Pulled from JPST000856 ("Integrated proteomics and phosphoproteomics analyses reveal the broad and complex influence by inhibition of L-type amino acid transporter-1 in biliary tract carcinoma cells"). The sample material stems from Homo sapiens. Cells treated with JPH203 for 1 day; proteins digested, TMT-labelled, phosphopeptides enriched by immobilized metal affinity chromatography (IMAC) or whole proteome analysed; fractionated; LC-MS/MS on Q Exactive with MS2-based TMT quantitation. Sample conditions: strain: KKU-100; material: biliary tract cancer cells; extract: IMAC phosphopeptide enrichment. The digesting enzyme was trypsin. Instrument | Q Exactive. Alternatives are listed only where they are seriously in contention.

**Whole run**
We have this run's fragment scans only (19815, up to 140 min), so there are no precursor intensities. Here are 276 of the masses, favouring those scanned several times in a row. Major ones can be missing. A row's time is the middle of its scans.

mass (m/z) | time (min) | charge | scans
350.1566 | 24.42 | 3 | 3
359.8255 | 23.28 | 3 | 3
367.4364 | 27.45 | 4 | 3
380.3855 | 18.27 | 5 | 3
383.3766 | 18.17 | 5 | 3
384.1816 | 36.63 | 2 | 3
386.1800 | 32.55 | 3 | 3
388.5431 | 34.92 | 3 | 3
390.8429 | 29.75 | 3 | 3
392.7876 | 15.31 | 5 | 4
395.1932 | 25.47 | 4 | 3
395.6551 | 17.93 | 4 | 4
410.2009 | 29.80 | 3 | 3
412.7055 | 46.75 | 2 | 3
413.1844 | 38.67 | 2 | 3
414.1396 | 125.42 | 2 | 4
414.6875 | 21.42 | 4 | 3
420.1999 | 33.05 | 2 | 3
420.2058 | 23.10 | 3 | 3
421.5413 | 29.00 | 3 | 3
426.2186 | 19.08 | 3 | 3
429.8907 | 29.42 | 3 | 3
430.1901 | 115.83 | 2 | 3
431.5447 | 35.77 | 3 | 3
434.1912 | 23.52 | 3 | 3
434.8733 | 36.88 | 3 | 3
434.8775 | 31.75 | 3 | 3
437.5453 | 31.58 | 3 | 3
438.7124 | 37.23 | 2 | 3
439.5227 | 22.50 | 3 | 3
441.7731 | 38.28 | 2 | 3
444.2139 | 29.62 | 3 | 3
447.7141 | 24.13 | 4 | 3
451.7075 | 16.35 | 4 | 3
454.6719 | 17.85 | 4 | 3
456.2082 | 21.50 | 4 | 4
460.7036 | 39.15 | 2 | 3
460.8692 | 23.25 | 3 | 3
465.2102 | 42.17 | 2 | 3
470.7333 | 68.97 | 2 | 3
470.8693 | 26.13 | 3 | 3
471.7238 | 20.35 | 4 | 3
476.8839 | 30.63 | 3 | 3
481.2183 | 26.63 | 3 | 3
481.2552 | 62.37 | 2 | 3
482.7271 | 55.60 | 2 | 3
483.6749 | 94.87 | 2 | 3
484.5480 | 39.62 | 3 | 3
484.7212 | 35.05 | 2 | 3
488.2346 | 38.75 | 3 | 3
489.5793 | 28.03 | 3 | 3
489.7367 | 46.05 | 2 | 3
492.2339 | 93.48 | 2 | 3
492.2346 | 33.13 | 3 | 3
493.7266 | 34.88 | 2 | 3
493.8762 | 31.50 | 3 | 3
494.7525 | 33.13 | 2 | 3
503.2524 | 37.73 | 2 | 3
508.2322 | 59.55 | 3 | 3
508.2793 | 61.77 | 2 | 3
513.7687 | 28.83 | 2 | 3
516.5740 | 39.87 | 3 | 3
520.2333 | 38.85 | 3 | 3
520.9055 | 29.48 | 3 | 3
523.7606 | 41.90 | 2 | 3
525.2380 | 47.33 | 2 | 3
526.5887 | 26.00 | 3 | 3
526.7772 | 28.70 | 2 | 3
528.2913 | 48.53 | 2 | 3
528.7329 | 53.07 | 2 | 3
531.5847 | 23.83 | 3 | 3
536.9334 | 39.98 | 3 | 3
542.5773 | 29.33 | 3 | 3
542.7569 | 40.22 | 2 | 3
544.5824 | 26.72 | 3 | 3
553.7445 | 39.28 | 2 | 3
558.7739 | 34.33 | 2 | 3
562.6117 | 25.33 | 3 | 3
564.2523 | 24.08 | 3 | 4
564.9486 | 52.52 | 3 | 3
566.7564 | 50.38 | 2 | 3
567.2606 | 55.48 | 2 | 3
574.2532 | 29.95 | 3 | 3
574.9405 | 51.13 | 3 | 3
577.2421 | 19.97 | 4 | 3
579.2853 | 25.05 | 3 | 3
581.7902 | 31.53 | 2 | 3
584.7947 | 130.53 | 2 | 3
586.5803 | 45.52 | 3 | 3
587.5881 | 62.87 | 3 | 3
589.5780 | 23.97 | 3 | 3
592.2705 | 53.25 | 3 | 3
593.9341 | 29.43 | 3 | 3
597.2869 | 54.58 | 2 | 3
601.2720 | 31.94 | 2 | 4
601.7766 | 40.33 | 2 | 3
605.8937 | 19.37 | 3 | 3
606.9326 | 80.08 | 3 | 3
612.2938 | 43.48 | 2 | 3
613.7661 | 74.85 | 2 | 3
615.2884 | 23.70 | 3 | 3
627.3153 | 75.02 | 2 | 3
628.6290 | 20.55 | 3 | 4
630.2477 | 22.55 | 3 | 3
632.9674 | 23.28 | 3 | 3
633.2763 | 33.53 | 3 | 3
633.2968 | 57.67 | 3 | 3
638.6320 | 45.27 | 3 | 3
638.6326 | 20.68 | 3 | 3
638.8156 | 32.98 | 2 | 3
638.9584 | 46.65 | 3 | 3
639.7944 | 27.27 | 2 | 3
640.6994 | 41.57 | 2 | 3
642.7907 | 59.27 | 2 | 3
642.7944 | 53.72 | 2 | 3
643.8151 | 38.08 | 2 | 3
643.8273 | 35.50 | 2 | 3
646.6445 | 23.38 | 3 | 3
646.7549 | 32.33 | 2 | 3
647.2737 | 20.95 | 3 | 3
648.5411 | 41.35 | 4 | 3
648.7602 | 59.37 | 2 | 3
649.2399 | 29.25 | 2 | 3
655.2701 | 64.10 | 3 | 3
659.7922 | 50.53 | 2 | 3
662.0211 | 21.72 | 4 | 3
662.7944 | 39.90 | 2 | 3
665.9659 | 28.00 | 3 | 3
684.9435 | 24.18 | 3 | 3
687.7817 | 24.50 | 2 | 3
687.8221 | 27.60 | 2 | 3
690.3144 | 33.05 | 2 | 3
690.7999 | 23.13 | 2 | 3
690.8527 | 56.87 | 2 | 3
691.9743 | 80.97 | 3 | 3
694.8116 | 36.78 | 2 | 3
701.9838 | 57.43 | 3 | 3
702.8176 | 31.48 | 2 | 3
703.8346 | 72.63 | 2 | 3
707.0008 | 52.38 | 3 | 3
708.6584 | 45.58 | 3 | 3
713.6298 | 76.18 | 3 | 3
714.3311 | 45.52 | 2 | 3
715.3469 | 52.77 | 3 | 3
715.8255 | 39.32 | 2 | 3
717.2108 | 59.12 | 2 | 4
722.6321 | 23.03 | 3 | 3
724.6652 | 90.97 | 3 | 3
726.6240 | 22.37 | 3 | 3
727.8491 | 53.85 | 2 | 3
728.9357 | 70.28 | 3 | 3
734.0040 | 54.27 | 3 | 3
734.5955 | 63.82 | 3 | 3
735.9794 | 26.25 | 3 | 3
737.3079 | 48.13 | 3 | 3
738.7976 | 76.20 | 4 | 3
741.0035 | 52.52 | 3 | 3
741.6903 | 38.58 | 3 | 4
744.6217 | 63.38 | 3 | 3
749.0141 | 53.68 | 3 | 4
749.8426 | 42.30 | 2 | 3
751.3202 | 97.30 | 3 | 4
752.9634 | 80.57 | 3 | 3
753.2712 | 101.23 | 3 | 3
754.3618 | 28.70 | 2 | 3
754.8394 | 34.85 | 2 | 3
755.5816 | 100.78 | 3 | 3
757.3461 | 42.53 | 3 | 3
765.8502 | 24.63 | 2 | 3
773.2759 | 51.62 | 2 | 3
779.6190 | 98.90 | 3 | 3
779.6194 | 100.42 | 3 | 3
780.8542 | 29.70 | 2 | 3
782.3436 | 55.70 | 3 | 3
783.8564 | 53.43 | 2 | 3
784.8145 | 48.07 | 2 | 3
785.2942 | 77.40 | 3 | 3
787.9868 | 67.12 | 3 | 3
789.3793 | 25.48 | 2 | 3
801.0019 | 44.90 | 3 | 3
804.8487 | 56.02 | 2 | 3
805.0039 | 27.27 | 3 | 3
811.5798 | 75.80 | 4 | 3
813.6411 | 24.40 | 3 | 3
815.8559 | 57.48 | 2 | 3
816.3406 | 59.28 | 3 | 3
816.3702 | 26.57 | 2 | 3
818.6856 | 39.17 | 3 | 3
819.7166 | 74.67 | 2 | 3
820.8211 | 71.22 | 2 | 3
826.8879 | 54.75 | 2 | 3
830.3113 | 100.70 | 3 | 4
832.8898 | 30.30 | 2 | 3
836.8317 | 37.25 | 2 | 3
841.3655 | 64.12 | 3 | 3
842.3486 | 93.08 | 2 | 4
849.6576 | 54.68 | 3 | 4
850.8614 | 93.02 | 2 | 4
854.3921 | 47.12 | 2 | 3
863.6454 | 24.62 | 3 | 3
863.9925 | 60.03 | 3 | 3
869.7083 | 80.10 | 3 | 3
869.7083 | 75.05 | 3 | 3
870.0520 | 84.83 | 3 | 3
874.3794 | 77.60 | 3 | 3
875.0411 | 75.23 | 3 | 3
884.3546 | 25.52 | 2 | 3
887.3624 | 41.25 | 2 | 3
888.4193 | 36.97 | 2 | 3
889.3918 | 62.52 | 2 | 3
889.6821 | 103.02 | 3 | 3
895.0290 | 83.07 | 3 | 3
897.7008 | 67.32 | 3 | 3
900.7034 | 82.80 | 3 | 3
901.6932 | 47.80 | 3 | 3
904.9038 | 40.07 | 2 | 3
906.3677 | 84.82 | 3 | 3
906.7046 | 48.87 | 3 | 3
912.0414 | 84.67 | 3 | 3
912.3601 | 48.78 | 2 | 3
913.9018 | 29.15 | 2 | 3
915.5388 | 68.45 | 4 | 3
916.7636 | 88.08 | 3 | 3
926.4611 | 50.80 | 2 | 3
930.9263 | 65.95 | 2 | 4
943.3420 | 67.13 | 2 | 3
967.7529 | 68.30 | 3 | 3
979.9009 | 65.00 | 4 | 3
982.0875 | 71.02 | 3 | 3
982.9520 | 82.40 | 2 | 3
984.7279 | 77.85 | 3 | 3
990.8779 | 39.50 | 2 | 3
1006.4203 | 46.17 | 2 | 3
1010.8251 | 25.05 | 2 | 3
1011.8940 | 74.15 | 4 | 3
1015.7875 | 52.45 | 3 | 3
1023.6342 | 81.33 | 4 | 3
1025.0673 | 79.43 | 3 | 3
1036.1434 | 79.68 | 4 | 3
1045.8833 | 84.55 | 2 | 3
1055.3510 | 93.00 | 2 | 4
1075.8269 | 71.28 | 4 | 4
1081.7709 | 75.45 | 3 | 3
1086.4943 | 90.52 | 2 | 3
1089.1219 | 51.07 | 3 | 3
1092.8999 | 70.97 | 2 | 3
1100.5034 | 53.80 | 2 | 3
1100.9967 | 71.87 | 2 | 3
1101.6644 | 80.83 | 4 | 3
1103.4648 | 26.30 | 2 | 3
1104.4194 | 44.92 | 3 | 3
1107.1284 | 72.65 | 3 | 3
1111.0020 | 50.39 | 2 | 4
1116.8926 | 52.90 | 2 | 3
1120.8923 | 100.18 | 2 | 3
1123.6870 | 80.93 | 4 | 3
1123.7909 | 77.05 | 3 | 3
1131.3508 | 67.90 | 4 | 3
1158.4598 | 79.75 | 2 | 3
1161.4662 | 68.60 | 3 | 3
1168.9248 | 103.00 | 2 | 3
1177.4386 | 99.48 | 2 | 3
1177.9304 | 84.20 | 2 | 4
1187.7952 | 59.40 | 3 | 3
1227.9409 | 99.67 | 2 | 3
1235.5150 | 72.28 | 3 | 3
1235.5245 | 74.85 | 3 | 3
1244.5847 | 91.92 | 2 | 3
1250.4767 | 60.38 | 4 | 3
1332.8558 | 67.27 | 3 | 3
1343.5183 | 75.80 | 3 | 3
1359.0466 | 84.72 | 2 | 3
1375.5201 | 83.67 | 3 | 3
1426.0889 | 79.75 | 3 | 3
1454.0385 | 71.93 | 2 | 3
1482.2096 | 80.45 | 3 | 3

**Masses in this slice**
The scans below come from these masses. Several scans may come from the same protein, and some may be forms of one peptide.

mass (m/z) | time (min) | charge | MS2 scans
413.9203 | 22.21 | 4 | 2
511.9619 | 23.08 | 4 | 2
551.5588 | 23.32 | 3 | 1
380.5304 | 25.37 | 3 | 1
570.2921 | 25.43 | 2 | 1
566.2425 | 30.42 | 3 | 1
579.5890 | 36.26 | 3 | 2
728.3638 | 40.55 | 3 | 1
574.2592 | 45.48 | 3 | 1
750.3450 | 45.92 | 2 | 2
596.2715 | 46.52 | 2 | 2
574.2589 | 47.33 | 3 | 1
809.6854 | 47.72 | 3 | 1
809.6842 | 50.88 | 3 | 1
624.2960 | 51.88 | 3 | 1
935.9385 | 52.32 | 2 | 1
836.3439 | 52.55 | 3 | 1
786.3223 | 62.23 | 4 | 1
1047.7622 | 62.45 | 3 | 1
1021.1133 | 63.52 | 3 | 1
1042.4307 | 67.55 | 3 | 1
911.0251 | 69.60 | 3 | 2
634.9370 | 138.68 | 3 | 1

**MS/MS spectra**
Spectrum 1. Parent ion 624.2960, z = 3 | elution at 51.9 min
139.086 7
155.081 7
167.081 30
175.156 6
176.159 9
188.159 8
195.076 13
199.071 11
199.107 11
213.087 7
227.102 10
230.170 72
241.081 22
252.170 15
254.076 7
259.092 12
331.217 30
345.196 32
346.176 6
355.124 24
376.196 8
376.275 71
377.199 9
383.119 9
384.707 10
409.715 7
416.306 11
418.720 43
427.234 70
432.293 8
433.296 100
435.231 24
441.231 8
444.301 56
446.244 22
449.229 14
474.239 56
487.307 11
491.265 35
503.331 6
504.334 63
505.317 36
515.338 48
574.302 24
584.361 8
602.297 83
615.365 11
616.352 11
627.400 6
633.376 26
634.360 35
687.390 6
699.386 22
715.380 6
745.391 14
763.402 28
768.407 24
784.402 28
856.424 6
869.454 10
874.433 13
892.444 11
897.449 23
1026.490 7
Peak assignments: b3+ at 602.297 | tag ion at 230.170 | y1+ at 376.275 | b2+ at 474.239 | y2+ at 505.317 | y3+ at 634.360 | b1+ at 345.196 | b5-H3PO4+ at 784.402 | y4+ at 763.402 | a3+ at 574.302 | a2+ at 446.244 | y4-H2O+ at 745.391 | y5-H2O+ at 874.433 | y2-H2O+ at 487.307 | y5+ at 892.444 | y3-H2O+ at 616.352 | b4+ at 715.380 | a4+ at 687.390
Best candidate: (tmt)-DEQLS(ph)PEEEEK(tmt) - near certain

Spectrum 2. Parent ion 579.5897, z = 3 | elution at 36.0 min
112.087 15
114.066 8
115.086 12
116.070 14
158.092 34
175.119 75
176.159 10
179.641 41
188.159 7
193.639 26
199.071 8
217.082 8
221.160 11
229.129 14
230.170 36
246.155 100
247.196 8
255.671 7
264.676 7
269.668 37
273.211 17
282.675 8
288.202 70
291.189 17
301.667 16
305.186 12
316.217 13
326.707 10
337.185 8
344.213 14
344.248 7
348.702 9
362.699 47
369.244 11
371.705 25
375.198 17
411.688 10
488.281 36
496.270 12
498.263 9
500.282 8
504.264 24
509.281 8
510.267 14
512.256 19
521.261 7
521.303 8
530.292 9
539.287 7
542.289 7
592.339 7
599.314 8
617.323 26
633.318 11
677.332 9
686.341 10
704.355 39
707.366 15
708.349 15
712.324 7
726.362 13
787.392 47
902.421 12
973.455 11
Peak assignments: y2+ at 246.155 | y1+ at 175.119 | y7-CH4SO+ at 787.392 | y6+ at 704.355 | tag ion at 230.170 | y4+ at 488.281 | y1-NH3+ at 158.092 | y5+ at 617.323 | b1++ at 193.639 | y3+ at 375.198 | b3-H3PO4++ at 301.667 | R-NH3 immonium at 112.087 | y2-NH3+ at 229.129 | y8-CH4SO+ at 902.421 | y9-CH4SO+ at 973.455 | y6-H2O+ at 686.341 | b4-H3PO4++ at 337.185 | y5-H2O+ at 599.314
Best candidate: (tmt)-RM(ox)S(ph)ADM(ox)SEIEAR - near certain

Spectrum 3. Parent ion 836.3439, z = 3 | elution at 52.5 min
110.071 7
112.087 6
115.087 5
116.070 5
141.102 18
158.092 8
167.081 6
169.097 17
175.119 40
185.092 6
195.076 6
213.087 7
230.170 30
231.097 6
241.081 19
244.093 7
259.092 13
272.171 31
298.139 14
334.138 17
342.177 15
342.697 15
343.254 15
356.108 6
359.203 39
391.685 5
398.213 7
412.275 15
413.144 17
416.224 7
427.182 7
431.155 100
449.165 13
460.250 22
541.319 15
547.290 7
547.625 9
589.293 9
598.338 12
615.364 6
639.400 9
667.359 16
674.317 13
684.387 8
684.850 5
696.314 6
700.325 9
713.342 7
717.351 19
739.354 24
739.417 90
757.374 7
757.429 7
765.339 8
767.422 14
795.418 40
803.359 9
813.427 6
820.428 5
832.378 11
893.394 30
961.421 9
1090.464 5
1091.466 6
Peak assignments: y1+ at 175.119 | y3+ at 359.203 | tag ion at 230.170 | b6-H3PO4+ at 893.394 | y4+ at 460.250 | y6+ at 717.351 | y3-NH3+ at 342.177 | b3-H3PO4+ at 541.319 | b2-H3PO4+ at 412.275 | b1+ at 343.254 | internal PAE at 298.139 | b4-H3PO4+ at 598.338 | y7+ at 832.378 | y5+ at 589.293 | y6-NH3+ at 700.325 | y8+ at 961.421 | y1-NH3+ at 158.092 | b5-H3PO4+ at 765.339 | internal PAEE at 427.182 | b4+ at 696.314 | R-NH3 immonium at 112.087 | y9+ M+1 at 1091.466 | y9+ at 1090.464
Best candidate: (tmt)-LS(ph)EGS(ph)QPAEEEEDQETPSR - near certain

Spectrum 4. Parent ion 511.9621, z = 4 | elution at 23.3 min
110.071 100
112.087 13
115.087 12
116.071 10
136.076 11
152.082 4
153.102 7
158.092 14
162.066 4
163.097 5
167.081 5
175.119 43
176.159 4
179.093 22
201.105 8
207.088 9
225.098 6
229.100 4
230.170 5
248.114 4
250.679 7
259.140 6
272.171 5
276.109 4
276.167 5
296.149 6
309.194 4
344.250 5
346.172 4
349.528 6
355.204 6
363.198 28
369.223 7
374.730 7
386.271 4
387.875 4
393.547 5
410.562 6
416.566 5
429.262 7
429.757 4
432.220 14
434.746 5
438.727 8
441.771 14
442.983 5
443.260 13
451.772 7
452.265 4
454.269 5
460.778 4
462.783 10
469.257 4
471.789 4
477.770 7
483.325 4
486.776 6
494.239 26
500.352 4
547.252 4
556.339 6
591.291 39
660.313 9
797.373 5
Peak assignments: H immonium at 110.071 | y1+ at 175.119 | y5+ at 591.291 | y3+ at 363.198 | y4+ at 494.239 | y1-NH3+ at 158.092 | R-NH3 immonium at 112.087 | b5-H3PO4++ at 443.260 | y6-H3PO4+ at 660.313 | internal PM-CO at 201.105 | b4-H3PO4++ at 374.730 | y5++ at 296.149 | y2-NH3+ at 259.140 | y7-H3PO4+ at 797.373 | tag ion at 230.170 | y2+ at 276.167 | b1+ at 386.271 | internal PM at 229.100 | y3-NH3+ at 346.172
Best candidate: (tmt)-RRHS(ph)HS(ph)HS(ph)PMSTR - very likely

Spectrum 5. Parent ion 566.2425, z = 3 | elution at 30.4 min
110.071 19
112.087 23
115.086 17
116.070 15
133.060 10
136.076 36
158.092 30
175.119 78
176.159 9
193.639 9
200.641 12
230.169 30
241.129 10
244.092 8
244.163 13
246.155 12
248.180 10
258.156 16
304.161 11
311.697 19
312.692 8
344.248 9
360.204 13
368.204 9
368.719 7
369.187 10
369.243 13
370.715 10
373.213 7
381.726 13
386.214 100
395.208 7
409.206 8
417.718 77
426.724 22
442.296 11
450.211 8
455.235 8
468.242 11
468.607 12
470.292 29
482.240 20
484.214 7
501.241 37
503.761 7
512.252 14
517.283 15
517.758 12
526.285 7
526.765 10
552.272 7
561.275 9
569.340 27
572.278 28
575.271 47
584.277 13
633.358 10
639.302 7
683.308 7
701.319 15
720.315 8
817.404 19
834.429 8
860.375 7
Peak assignments: nothing assigned
Best candidate: none found

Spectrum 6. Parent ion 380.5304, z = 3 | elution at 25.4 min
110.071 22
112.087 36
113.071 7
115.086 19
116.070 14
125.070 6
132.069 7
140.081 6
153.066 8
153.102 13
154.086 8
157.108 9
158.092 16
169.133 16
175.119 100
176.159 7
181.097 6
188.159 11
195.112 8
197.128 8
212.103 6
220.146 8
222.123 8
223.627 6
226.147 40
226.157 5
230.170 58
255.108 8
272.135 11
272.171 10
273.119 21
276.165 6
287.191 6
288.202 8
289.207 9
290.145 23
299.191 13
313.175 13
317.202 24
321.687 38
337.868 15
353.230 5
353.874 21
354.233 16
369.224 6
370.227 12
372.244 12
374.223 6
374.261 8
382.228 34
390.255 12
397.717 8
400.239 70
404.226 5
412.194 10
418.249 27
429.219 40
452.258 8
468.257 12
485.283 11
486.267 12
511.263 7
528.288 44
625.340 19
Peak assignments: y1+ at 175.119 | b2-H3PO4+ at 400.239 | tag ion at 230.170 | y4-NH3+ at 528.288 | y3-NH3+ at 429.219 | y5++ at 321.687 | R-NH3 immonium at 112.087 | b1+ at 317.202 | y2+ at 290.145 | y2-NH3+ at 273.119 | y5-NH3+ at 625.340 | internal PV-CO at 169.133 | y1-NH3+ at 158.092 | y5-NH3++ at 313.175 | internal PVRD at 468.257 | y2-H2O+ at 272.135 | y6++ at 412.194 | a1+ at 289.207 | y1-H2O+ at 157.108 | internal PV at 197.128 | y3++ at 223.627 | internal PVR at 353.230
Best candidate: (tmt)-ST(ph)PVRDR - near certain

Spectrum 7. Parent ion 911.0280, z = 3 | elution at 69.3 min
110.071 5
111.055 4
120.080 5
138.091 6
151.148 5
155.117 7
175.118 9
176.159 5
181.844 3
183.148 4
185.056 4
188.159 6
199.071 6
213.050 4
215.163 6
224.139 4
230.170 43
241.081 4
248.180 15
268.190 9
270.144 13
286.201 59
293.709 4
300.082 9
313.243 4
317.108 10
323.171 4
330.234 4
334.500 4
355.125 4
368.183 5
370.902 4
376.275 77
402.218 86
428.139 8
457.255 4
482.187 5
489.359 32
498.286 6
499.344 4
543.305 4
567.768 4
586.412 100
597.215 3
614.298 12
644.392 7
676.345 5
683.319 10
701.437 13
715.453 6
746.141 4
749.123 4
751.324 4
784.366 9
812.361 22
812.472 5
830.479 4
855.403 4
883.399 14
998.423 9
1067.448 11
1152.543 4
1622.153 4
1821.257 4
Peak assignments: y3+ at 586.412 | b2+ at 402.218 | y1+ at 376.275 | tag ion at 230.170 | y2+ at 489.359 | b6-H3PO4+ at 812.361 | b7-H3PO4+ at 883.399 | y4+ at 701.437 | b4+ at 614.298 | b5-H3PO4+ at 683.319 | b8-H3PO4+ at 998.423 | y5-H2O+ at 812.472 | y3++ at 293.709 | y5+ at 830.479
Best candidate: (tmt)-GDPDS(ph)EADS(ph)IDS(ph)DQEDPLK(tmt) - near certain

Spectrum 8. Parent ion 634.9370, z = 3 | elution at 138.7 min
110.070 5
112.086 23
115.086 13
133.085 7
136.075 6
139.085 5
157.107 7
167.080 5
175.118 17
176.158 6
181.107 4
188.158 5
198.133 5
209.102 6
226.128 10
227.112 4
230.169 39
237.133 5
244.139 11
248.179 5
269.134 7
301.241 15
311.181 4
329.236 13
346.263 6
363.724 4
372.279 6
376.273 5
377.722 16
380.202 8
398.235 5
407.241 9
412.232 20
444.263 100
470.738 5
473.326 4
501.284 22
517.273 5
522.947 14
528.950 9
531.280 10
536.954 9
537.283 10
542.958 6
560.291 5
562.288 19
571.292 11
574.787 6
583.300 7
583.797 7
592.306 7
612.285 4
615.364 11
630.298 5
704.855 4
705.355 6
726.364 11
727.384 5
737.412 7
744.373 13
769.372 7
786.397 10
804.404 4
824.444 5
Peak assignments: nothing assigned
Best candidate: no confident match

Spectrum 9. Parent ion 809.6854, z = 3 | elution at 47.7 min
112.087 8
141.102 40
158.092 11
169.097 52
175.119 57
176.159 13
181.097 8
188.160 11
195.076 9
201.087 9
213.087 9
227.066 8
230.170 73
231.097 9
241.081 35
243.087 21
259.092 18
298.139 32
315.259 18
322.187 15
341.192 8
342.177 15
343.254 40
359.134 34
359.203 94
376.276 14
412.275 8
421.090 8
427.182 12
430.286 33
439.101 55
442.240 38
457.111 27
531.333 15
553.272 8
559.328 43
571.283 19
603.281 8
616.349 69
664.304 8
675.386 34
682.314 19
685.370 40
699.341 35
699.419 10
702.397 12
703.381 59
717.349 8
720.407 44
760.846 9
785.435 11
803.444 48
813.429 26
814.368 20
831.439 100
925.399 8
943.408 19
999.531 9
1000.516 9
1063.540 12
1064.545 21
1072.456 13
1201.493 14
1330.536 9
Against scan 3, the neutral mass is about 79.98 Da lighter. Recurring here: that scan's b1+, y1+ and y3+. Moved by the same mass: that scan's b4+ to 616.349.
Peak assignments: b6+ at 831.439 | y3+ at 359.203 | tag ion at 230.170 | b4+ at 616.349 | b5+ at 703.381 | y1+ at 175.119 | internal PA at 169.097 | a6+ at 803.444 | b3+ at 559.328 | b1+ at 343.254 | internal PA-CO at 141.102 | b5-H2O+ at 685.370 | y4-H3PO4+ at 442.240 | internal EE-H2O at 241.081 | y6-H3PO4+ at 699.341 | a5+ at 675.386 | b2+ at 430.286 | internal PAE at 298.139 | b6-H2O+ at 813.429 | y7-H3PO4+ at 814.368 | y8-H3PO4+ at 943.408 | y5-H3PO4+ at 571.283 | internal EE at 259.092 | a1+ at 315.259 | y3-NH3+ at 342.177 | a3+ at 531.333 | y10-H3PO4+ at 1201.493 | y9-H3PO4+ at 1072.456 | internal PAEE at 427.182 | y1-NH3+ at 158.092 | y11-H3PO4+ at 1330.536 | internal EE-CO at 231.097 | internal AE at 201.087 | b8+ at 999.531 | y3-H2O+ at 341.192 | b2-H2O+ at 412.275 | R-NH3 immonium at 112.087
Best candidate: (tmt)-LSEGSQPAEEEEDQET(ph)PSR - near certain

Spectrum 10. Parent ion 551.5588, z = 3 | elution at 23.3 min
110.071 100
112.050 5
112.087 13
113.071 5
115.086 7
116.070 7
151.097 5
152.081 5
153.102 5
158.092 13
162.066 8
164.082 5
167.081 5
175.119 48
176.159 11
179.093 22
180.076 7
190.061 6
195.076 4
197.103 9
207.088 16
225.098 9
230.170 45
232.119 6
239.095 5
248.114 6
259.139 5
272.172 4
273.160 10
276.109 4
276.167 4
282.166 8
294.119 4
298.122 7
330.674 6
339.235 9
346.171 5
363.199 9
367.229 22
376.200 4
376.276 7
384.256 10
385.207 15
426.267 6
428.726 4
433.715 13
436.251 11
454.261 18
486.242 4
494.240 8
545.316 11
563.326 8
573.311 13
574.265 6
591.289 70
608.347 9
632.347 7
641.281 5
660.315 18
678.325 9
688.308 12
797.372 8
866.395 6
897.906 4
Relative to scan 4, this peptide measures about 392.16 Da lighter. The peaks in common include scan 4's y1+, y2+, y3+, y4+ and y5+.
Peak assignments: H immonium at 110.071 | y5+ at 591.289 | y1+ at 175.119 | tag ion at 230.170 | b1+ at 367.229 | y6-H3PO4+ at 660.315 | b2+ at 454.261 | internal SH-H2O at 207.088 | y1-NH3+ at 158.092 | b3-H2O+ at 573.311 | R-NH3 immonium at 112.087 | b2-H2O+ at 436.251 | a1+ at 339.235 | internal SH at 225.098 | y3+ at 363.199 | internal SH-CO at 197.103 | a3+ at 563.326 | y4+ at 494.240 | y7-H3PO4+ at 797.372 | a2+ at 426.267 | b4-H3PO4++ at 330.674 | y5-NH3+ at 574.265 | y2-NH3+ at 259.139 | y3-NH3+ at 346.171 | y2+ at 276.167
Best candidate: (tmt)-HSHS(ph)HS(ph)PMSTR - very likely

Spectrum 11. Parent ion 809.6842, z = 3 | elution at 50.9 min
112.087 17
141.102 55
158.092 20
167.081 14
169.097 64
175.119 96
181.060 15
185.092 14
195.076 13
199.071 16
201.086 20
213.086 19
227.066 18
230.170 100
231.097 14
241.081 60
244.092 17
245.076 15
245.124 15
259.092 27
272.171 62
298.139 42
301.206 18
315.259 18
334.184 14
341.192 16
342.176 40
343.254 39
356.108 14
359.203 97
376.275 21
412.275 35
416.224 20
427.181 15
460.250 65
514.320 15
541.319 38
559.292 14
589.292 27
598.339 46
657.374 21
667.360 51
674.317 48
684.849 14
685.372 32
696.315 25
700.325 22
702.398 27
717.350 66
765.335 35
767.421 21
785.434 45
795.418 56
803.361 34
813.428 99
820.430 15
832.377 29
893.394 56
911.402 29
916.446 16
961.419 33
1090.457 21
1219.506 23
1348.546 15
The same precursor as scan 9, but 3 min later. A modification may sit on another residue here, which would move the fragments between the two sites. The peaks in common include scan 9's b1+, y1+ and y3+.
Peak assignments: tag ion at 230.170 | b6-H3PO4+ at 813.428 | y3+ at 359.203 | y1+ at 175.119 | y6+ at 717.350 | y4+ at 460.250 | internal PA at 169.097 | internal EE-H2O at 241.081 | b6-H2O+ at 893.394 | internal PA-CO at 141.102 | b4-H3PO4+ at 598.339 | internal PAE at 298.139 | y3-NH3+ at 342.176 | b1+ at 343.254 | b3-H3PO4+ at 541.319 | b2-H3PO4+ at 412.275 | b5-H2O+ at 765.335 | y8+ at 961.419 | b5-H3PO4+ at 685.372 | y7+ at 832.377 | b6+ at 911.402 | internal EE at 259.092 | y5+ at 589.292 | b4+ at 696.315 | y10+ at 1219.506 | y6-NH3+ at 700.325 | y9+ at 1090.457 | y1-NH3+ at 158.092 | internal AE at 201.086 | internal ET-H2O at 213.086 | a1+ at 315.259 | internal ED-H2O at 227.066 | internal DQ at 244.092 | R-NH3 immonium at 112.087 | y3-H2O+ at 341.192 | y11+ at 1348.546 | internal PAEE at 427.181 | internal ED at 245.076 | y2-NH3+ at 245.124 | internal PS at 185.092 | internal ET at 231.097 | internal PS-H2O at 167.081
Best candidate: (tmt)-LS(ph)EGSQPAEEEEDQETPSR - near certain

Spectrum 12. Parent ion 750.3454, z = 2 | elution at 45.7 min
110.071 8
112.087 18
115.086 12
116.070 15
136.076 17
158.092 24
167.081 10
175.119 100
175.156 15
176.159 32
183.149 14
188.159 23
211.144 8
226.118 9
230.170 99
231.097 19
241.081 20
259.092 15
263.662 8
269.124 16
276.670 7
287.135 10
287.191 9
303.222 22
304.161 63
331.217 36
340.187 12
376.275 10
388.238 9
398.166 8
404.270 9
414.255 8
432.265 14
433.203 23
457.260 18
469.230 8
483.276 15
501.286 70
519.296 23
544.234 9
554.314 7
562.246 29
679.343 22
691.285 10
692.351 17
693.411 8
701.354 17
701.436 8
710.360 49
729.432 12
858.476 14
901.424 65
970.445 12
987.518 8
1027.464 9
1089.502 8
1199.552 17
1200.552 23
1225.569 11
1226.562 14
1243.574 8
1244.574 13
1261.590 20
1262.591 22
Peak assignments: y1+ at 175.119 | tag ion at 230.170 | b3-H3PO4+ at 501.286 | y7+ at 901.424 | y2+ at 304.161 | b1+ at 331.217 | y4+ at 562.246 | y1-NH3+ at 158.092 | y3+ at 433.203 | a1+ at 303.222 | internal EE-H2O at 241.081 | internal EE-CO at 231.097 | R-NH3 immonium at 112.087 | precursor-H3PO4++ at 701.354 | internal EE at 259.092 | internal PL-CO at 183.149 | b2+ at 432.265 | internal PLE at 340.187 | y8-H3PO4+ at 970.445 | y5+ at 691.285 | y2-NH3+ at 287.135 | y4-H2O+ at 544.234 | a2+ at 404.270 | internal PL at 211.144 | internal PLEE at 469.230 | b2-H2O+ at 414.255
Best candidate: (tmt)-TTS(ph)PLEEEER - near certain

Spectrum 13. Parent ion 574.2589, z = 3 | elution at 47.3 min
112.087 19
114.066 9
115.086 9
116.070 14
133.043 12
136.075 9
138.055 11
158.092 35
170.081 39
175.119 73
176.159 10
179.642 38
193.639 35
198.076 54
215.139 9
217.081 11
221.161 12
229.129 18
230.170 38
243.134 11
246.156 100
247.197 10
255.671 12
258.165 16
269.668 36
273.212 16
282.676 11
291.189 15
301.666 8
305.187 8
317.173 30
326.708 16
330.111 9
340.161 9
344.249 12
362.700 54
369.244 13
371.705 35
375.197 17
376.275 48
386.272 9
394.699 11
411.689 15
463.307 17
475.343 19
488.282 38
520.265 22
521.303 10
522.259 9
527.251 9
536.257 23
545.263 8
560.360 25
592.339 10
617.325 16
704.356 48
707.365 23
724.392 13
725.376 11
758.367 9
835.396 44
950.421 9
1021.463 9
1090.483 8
Against scan 2, this peptide measures about 15.99 Da lighter. The peaks in common include scan 2's b1++, y1+, y2+, y3+, y4+, y5+ and y6+.
Peak assignments: y2+ at 246.156 | y1+ at 175.119 | y6+ at 704.356 | y7+ at 835.396 | y4+ at 488.282 | tag ion at 230.170 | y1-NH3+ at 158.092 | b1++ at 193.639 | R-NH3 immonium at 112.087 | y2-NH3+ at 229.129 | y3+ at 375.197 | y5+ at 617.325 | b5-H3PO4++ at 394.699 | y9+ at 1021.463 | b1+ at 386.272 | y8+ at 950.421 | b3-H3PO4++ at 301.666 | y10-H3PO4+ at 1090.483
Best candidate: (tmt)-RM(ox)S(ph)ADMSEIEAR - near certain

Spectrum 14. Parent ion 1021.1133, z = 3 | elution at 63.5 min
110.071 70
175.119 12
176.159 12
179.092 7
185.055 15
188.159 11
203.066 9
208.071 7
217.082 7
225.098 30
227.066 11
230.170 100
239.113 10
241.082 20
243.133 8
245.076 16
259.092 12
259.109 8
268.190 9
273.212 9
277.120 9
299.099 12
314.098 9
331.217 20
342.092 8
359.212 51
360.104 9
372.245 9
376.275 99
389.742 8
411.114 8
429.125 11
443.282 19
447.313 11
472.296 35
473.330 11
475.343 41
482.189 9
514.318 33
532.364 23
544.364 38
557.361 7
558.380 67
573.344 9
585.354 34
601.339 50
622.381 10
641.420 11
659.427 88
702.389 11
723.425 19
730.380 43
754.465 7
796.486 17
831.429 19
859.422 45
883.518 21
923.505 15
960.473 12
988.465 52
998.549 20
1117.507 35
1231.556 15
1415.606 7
Peak assignments: tag ion at 230.170 | y1+ at 376.275 | y4-CH4SO+ at 659.427 | H immonium at 110.071 | y3-CH4SO+ at 558.380 | b6+ at 988.465 | b1+ at 359.212 | b3+ at 601.339 | b5+ at 859.422 | b4+ at 730.380 | y2+ at 475.343 | b2+ at 472.296 | b7+ at 1117.507 | a1+ at 331.217 | internal EE-H2O at 241.082 | y4+ at 723.425 | a5+ at 831.429 | y5-CH4SO+ at 796.486 | internal DE at 245.076 | b8+ at 1231.556 | internal SD-H2O at 185.055 | a6+ at 960.473 | internal EE at 259.092 | internal DE-H2O at 227.066 | a4+ at 702.389 | y3+ at 622.381 | internal HT at 239.113 | internal SD at 203.066 | a3+ at 573.344 | internal DED at 360.104 | internal DED-H2O at 342.092 | internal LE at 243.133 | internal DE-CO at 217.082 | b10-H2O+ at 1415.606
Best candidate: (tmt)-ELEEEEENSDEDELDS(ph)HTM(ox)VK(tmt) - likely; alternatively (tmt)-ELEEEEENS(ph)DEDELDSHTM(ox)VK(tmt) - long shot

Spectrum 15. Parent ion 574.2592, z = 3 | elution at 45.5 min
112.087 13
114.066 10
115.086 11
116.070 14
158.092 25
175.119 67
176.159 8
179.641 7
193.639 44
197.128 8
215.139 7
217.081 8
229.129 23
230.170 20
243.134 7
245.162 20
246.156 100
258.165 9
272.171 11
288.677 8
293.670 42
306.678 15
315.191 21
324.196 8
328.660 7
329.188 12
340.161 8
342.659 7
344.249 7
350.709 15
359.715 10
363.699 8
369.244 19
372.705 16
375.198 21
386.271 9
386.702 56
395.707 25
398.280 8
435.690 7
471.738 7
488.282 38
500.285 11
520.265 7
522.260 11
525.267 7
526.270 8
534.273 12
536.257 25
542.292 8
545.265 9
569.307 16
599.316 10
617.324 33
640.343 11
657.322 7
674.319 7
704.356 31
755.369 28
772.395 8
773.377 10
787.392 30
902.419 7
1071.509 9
Same precursor as scan 13, but 2 min earlier. A modification may sit on another residue here, which would move the fragments between the two sites. The peaks in common include that scan's b1+, b1++, y1+, y2+, y3+, y4+, y5+ and y6+.
Peak assignments: y2+ at 246.156 | y1+ at 175.119 | b5-H3PO4++ at 386.702 | b1++ at 193.639 | b3-H3PO4++ at 293.670 | y4+ at 488.282 | y5+ at 617.324 | y6+ at 704.356 | y7-CH4SO+ at 787.392 | y1-NH3+ at 158.092 | y2-NH3+ at 229.129 | y3+ at 375.198 | tag ion at 230.170 | R-NH3 immonium at 112.087 | b4-H3PO4++ at 329.188 | b2-NH3+ at 500.285 | y5-H2O+ at 599.316 | b1+ at 386.271 | internal SE at 217.081 | b5-H3PO4+ at 772.395 | internal EI at 243.134 | y8-CH4SO+ at 902.419 | b5++ at 435.690 | internal EI-CO at 215.139 | b3++ at 342.659
Best candidate: (tmt)-RMS(ph)ADM(ox)SEIEAR - near certain

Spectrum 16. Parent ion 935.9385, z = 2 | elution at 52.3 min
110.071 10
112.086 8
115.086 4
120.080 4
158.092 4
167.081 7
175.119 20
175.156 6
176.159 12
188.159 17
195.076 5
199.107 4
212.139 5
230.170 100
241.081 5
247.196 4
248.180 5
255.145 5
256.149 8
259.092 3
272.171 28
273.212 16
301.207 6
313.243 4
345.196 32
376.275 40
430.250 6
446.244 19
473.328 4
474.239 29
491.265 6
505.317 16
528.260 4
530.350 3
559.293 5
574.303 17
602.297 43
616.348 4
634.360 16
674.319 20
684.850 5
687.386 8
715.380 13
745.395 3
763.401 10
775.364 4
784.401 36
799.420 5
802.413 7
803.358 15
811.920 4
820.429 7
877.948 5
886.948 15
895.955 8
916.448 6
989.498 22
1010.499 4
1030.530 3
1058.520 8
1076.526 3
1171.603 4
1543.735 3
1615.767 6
The same neutral mass as scan 1, in a different charge state and at about the same time. The peaks in common include scan 1's b1+, b2+, b3+, b4+, y1+, y2+, y3+ and y4+.
Peak assignments: tag ion at 230.170 | b3+ at 602.297 | y1+ at 376.275 | b5-H3PO4+ at 784.401 | b1+ at 345.196 | b2+ at 474.239 | y6+ at 989.498 | a2+ at 446.244 | a3+ at 574.303 | y3+ at 634.360 | y2+ at 505.317 | precursor-H3PO4++ at 886.948 | b4+ at 715.380 | y4+ at 763.401 | y7-H3PO4+ at 1058.520 | a4+ at 687.386 | internal EE-H2O at 241.081 | y8-H3PO4+ at 1171.603 | y3-H2O+ at 616.348 | b7-H3PO4+ at 1010.499 | internal EE at 259.092 | y4-H2O+ at 745.395
Best candidate: (tmt)-DEQLS(ph)PEEEEK(tmt) - near certain

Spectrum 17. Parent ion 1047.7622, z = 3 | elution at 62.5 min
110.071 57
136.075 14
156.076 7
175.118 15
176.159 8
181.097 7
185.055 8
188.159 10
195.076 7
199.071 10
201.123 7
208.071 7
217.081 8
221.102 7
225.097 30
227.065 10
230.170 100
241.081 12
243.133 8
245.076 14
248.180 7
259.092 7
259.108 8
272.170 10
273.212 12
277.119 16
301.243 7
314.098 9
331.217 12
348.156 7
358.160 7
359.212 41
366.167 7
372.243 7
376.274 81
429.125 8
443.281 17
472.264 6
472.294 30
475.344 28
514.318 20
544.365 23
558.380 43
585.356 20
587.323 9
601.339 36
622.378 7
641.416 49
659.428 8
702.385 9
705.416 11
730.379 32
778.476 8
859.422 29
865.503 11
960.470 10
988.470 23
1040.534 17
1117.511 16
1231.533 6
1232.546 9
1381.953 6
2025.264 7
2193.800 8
Peak assignments: tag ion at 230.170 | y1+ at 376.274 | H immonium at 110.071 | y3-CH4SO+ at 558.380 | b1+ at 359.212 | b3+ at 601.339 | b4+ at 730.379 | b2+ at 472.294 | b5+ at 859.422 | y2+ at 475.344 | b6+ at 988.470 | b7+ at 1117.511 | a1+ at 331.217 | y4-H3PO4+ at 705.416 | a6+ at 960.470 | a4+ at 702.385 | y3+ at 622.378 | internal DEL at 358.160
Best candidate: (tmt)-ELEEEEENSDEDELDS(ph)HT(ph)M(ox)VK(tmt) - very likely; alternatively (tmt)-ELEEEEENS(ph)DEDELDSHT(ph)M(ox)VK(tmt) - long shot

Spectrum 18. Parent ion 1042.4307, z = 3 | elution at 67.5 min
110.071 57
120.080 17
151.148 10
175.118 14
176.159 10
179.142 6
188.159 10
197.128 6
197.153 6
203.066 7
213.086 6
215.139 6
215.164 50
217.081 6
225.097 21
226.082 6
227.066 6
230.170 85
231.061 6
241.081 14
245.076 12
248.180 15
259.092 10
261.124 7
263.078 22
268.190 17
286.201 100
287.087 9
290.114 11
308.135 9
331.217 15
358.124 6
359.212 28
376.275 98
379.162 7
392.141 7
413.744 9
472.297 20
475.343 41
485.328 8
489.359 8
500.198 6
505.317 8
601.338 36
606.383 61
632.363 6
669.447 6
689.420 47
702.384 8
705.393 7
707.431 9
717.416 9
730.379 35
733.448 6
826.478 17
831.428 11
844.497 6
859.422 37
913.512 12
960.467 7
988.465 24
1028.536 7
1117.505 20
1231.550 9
Compared with scan 17, the neutral mass is about 15.99 Da lighter. The peaks in common include that scan's b2+, b3+, b4+, b5+, b6+, b7+, y1+ and y2+. Shifted by that mass: that scan's y3+ to 606.383.
Peak assignments: y1+ at 376.275 | tag ion at 230.170 | y3+ at 606.383 | H immonium at 110.071 | y4-H3PO4+ at 689.420 | y2+ at 475.343 | b5+ at 859.422 | b3+ at 601.338 | b4+ at 730.379 | b1+ at 359.212 | b6+ at 988.465 | internal SH at 225.097 | b2+ at 472.297 | b7+ at 1117.505 | y5-H3PO4+ at 826.478 | a1+ at 331.217 | internal EE-H2O at 241.081 | y6-H3PO4+ at 913.512 | internal DE at 245.076 | a5+ at 831.428 | internal EE at 259.092 | y5-H3PO4++ at 413.744 | b8+ at 1231.550 | a4+ at 702.384 | a6+ at 960.467 | internal DS at 203.066 | y7-H3PO4+ at 1028.536 | internal DE-CO at 217.081 | internal DE-H2O at 227.066
Best candidate: (tmt)-ELEEEEENS(ph)DEDELDSHT(ph)MVK(tmt) - likely; alternatively (tmt)-ELEEEEENS(ph)DEDELDS(ph)HTMVK(tmt) - long shot

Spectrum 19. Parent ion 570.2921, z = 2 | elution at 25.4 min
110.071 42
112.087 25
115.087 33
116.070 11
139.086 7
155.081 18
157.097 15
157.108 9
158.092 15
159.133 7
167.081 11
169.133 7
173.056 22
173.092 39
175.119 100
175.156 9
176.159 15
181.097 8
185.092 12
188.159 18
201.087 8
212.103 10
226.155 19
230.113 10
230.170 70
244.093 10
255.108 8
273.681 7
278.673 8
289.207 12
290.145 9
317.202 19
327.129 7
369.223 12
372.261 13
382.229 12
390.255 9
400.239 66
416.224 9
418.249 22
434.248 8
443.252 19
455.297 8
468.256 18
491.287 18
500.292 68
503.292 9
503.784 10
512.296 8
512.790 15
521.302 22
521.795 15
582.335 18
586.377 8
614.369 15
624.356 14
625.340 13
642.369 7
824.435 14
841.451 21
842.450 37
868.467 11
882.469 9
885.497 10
The same neutral mass as scan 6, at another charge and at about the same time. The peaks in common include that scan's b1+, y1+ and y2+.
Peak assignments: y1+ at 175.119 | tag ion at 230.170 | b2-H3PO4+ at 400.239 | R-NH3 immonium at 112.087 | precursor-H3PO4++ at 521.302 | b1+ at 317.202 | internal PVRD at 468.256 | y1-NH3+ at 158.092 | y5-H2O+ at 624.356 | y5-NH3+ at 625.340 | a1+ at 289.207 | y1-H2O+ at 157.108 | y2+ at 290.145 | b6-H3PO4++ at 434.248 | y5+ at 642.369
Best candidate: (tmt)-ST(ph)PVRDR - near certain

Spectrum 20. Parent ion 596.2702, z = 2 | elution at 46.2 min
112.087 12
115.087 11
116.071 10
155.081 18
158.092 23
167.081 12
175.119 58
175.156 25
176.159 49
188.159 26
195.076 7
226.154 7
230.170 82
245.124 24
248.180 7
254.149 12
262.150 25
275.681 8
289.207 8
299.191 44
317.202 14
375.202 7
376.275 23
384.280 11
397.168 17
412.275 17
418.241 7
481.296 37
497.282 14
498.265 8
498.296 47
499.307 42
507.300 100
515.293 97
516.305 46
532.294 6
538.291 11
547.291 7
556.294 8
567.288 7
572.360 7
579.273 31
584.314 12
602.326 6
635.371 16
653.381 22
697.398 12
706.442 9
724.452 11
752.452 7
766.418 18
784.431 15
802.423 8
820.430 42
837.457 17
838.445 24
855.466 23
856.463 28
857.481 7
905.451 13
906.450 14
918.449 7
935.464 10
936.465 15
Peak assignments: y5+ at 515.293 | tag ion at 230.170 | y1+ at 175.119 | b3-H3PO4+ at 579.273 | y2+ at 262.150 | y2-NH3+ at 245.124 | y1-NH3+ at 158.092 | b2-H3PO4+ at 412.275 | b1+ at 397.168 | y5-H2O+ at 497.282 | y6-H3PO4+ at 584.314 | y7-H3PO4+ at 697.398 | R-NH3 immonium at 112.087 | internal PGV at 254.149 | y5-NH3+ at 498.265 | y4+ at 418.241
Best candidate: (tmt)-S(ph)LS(ph)PGVSR - near certain

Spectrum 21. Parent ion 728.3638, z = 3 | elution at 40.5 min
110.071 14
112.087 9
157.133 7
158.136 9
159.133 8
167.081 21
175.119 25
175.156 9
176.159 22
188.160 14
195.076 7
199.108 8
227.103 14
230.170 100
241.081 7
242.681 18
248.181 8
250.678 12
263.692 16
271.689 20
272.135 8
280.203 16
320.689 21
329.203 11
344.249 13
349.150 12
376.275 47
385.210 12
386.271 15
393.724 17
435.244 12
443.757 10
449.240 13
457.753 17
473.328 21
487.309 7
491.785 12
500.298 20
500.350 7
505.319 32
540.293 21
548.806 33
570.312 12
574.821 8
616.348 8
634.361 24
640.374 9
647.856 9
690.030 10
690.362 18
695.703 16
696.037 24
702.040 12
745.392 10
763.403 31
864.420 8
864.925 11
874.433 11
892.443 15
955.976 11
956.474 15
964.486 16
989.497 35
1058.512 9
Relative to scan 1, this peptide measures about 312.20 Da heavier. Shared peaks include scan 1's y1+, y2+, y3+, y4+ and y5+.
Peak assignments: tag ion at 230.170 | y1+ at 376.275 | y6+ at 989.497 | b7-H3PO4++ at 548.806 | y2+ at 505.319 | y4+ at 763.403 | y3+ at 634.361 | precursor-H3PO4+++ M+1 at 696.037 | b3-NH3++ at 320.689 | b2++ at 271.689 | b5++ at 457.753 | b4++ at 393.724 | precursor-H3PO4+++ at 695.703 | y5+ at 892.443 | b1+ at 386.271 | b5-NH3++ at 449.240 | b4-NH3++ at 385.210 | y5-H2O+ at 874.433 | b3++ at 329.203 | y4-H2O+ at 745.392 | R-NH3 immonium at 112.087 | y7-H3PO4+ at 1058.512 | b3-NH3+ at 640.374 | y3-H2O+ at 616.348 | y2-H2O+ at 487.309
Best candidate: (tmt)-RRDEQLS(ph)PEEEEK(tmt) - near certain

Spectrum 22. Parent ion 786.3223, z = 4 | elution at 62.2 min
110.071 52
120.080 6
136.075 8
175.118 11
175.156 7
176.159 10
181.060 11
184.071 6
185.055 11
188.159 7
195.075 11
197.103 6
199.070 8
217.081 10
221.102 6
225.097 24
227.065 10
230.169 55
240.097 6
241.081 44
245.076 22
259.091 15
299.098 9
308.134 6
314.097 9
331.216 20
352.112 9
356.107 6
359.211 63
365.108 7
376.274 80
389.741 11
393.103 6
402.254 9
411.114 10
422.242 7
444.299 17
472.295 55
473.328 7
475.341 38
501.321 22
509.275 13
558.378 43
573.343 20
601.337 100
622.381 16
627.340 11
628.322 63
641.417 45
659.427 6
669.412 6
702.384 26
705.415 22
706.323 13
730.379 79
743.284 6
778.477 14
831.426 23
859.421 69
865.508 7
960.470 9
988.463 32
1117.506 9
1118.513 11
Peak assignments: b3+ at 601.337 | y1+ at 376.274 | b4+ at 730.379 | b5+ at 859.421 | b1+ at 359.211 | b2+ at 472.295 | tag ion at 230.169 | H immonium at 110.071 | internal EE-H2O at 241.081 | y3-CH4SO+ at 558.378 | y2+ at 475.341 | b6+ at 988.463 | a4+ at 702.384 | a5+ at 831.426 | internal DE at 245.076 | y4-H3PO4+ at 705.415 | a3+ at 573.343 | a1+ at 331.216 | a2+ at 444.299 | y3+ at 622.381 | internal EE at 259.091 | b7+ M+1 at 1118.513 | internal DE-H2O at 227.065 | internal DE-CO at 217.081 | a6+ at 960.470 | b7+ at 1117.506
Best candidate: (tmt)-ELEEEEENSDEDELDS(ph)HT(ph)M(ox)VK(tmt) as its M+1 isotope - likely; alternatively (tmt)-ELEEEEENS(ph)DEDELDSHT(ph)M(ox)VK(tmt) as its M+1 isotope - long shot; alternatively (tmt)-ELEEEEENS(ph)DEDELDS(ph)HTM(ox)VK(tmt) as its M+1 isotope - long shot

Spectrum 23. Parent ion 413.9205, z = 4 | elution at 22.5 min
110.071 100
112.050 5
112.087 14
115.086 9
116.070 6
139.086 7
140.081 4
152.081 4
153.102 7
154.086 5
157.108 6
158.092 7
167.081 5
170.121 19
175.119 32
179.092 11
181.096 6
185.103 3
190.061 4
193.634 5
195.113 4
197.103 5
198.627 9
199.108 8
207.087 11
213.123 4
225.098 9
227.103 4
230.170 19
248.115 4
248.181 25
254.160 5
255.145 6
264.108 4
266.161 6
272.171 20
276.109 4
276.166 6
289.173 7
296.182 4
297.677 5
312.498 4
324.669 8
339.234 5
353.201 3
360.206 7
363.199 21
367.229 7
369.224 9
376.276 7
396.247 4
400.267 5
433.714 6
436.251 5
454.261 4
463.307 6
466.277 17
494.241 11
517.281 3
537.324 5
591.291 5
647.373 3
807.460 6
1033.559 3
The same neutral mass as scan 10, at another charge. The peaks in common include that scan's b1+, b2+, y1+, y2+, y3+, y4+ and y5+.
Peak assignments: H immonium at 110.071 | y1+ at 175.119 | y3+ at 363.199 | tag ion at 230.170 | R-NH3 immonium at 112.087 | y4+ at 494.241 | b1+ at 367.229 | y1-NH3+ at 158.092 | y2+ at 276.166 | y1-H2O+ at 157.108 | y5+ at 591.291 | a1+ at 339.234 | b2-H2O+ at 436.251 | b2+ at 454.261
Best candidate: (tmt)-HSHS(ph)HS(ph)PMSTR - very likely; alternatively (tmt)-HS(ph)HSHS(ph)PMSTR - long shot

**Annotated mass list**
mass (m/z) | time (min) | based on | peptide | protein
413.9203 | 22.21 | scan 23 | (tmt)-HSHS(ph)HS(ph)PMSTR (site uncertain) | TRA2B
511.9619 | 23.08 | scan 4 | (tmt)-RRHS(ph)HS(ph)HS(ph)PMSTR | TRA2B
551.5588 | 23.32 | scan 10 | (tmt)-HSHS(ph)HS(ph)PMSTR | TRA2B
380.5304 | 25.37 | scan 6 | (tmt)-ST(ph)PVRDR | ACIN1
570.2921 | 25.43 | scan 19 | (tmt)-ST(ph)PVRDR | ACIN1
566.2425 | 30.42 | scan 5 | unlabelled | -
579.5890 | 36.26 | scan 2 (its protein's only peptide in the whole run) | (tmt)-RM(ox)S(ph)ADM(ox)SEIEAR | MAP3K7 (rests on one peptide)
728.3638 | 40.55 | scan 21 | (tmt)-RRDEQLS(ph)PEEEEK(tmt) | FOSL2
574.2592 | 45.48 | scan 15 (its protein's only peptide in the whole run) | (tmt)-RMS(ph)ADM(ox)SEIEAR | MAP3K7 (rests on one peptide)
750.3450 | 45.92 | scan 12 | (tmt)-TTS(ph)PLEEEER | ACIN1
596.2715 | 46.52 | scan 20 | (tmt)-S(ph)LS(ph)PGVSR | ACIN1
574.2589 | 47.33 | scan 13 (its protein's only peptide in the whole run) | (tmt)-RM(ox)S(ph)ADMSEIEAR | MAP3K7 (rests on one peptide)
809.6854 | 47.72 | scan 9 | (tmt)-LSEGSQPAEEEEDQET(ph)PSR | ACIN1
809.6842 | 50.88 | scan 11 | (tmt)-LS(ph)EGSQPAEEEEDQETPSR | ACIN1
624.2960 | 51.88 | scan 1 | (tmt)-DEQLS(ph)PEEEEK(tmt) | FOSL2
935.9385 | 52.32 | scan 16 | (tmt)-DEQLS(ph)PEEEEK(tmt) | FOSL2
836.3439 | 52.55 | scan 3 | (tmt)-LS(ph)EGS(ph)QPAEEEEDQETPSR | ACIN1
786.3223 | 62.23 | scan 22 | (tmt)-ELEEEEENSDEDELDS(ph)HT(ph)M(ox)VK(tmt) as its M+1 isotope (site uncertain) | STK3
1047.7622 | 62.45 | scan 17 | (tmt)-ELEEEEENSDEDELDS(ph)HT(ph)M(ox)VK(tmt) (site uncertain) | STK3
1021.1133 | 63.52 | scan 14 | (tmt)-ELEEEEENSDEDELDS(ph)HTM(ox)VK(tmt) (site uncertain) | STK3
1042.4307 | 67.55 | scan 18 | (tmt)-ELEEEEENS(ph)DEDELDSHT(ph)MVK(tmt) (site uncertain) | STK3
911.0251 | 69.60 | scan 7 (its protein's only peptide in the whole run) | (tmt)-GDPDS(ph)EADS(ph)IDS(ph)DQEDPLK(tmt) | KANSL2 (rests on one peptide)
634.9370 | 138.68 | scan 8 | unlabelled | -

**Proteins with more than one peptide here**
- Scans 1, 16 and 21: 2 peptides of Fos-related antigen 2 (FOSL2, P15408). These scans cover residues 114-126 of its 326 residues.
- Scans 3, 6, 9, 11, 12, 19 and 20: 4 peptides of Apoptotic chromatin condensation inducer in the nucleus (ACIN1, Q9UKV3). These scans cover residues 239-257, 363-372, 655-662 and 1331-1337 of its 1341 residues.
- Scans 4, 10 and 23: 2 peptides of Transformer-2 protein homolog beta (TRA2B, P62995). These scans cover residues 92-104 of its 288 residues.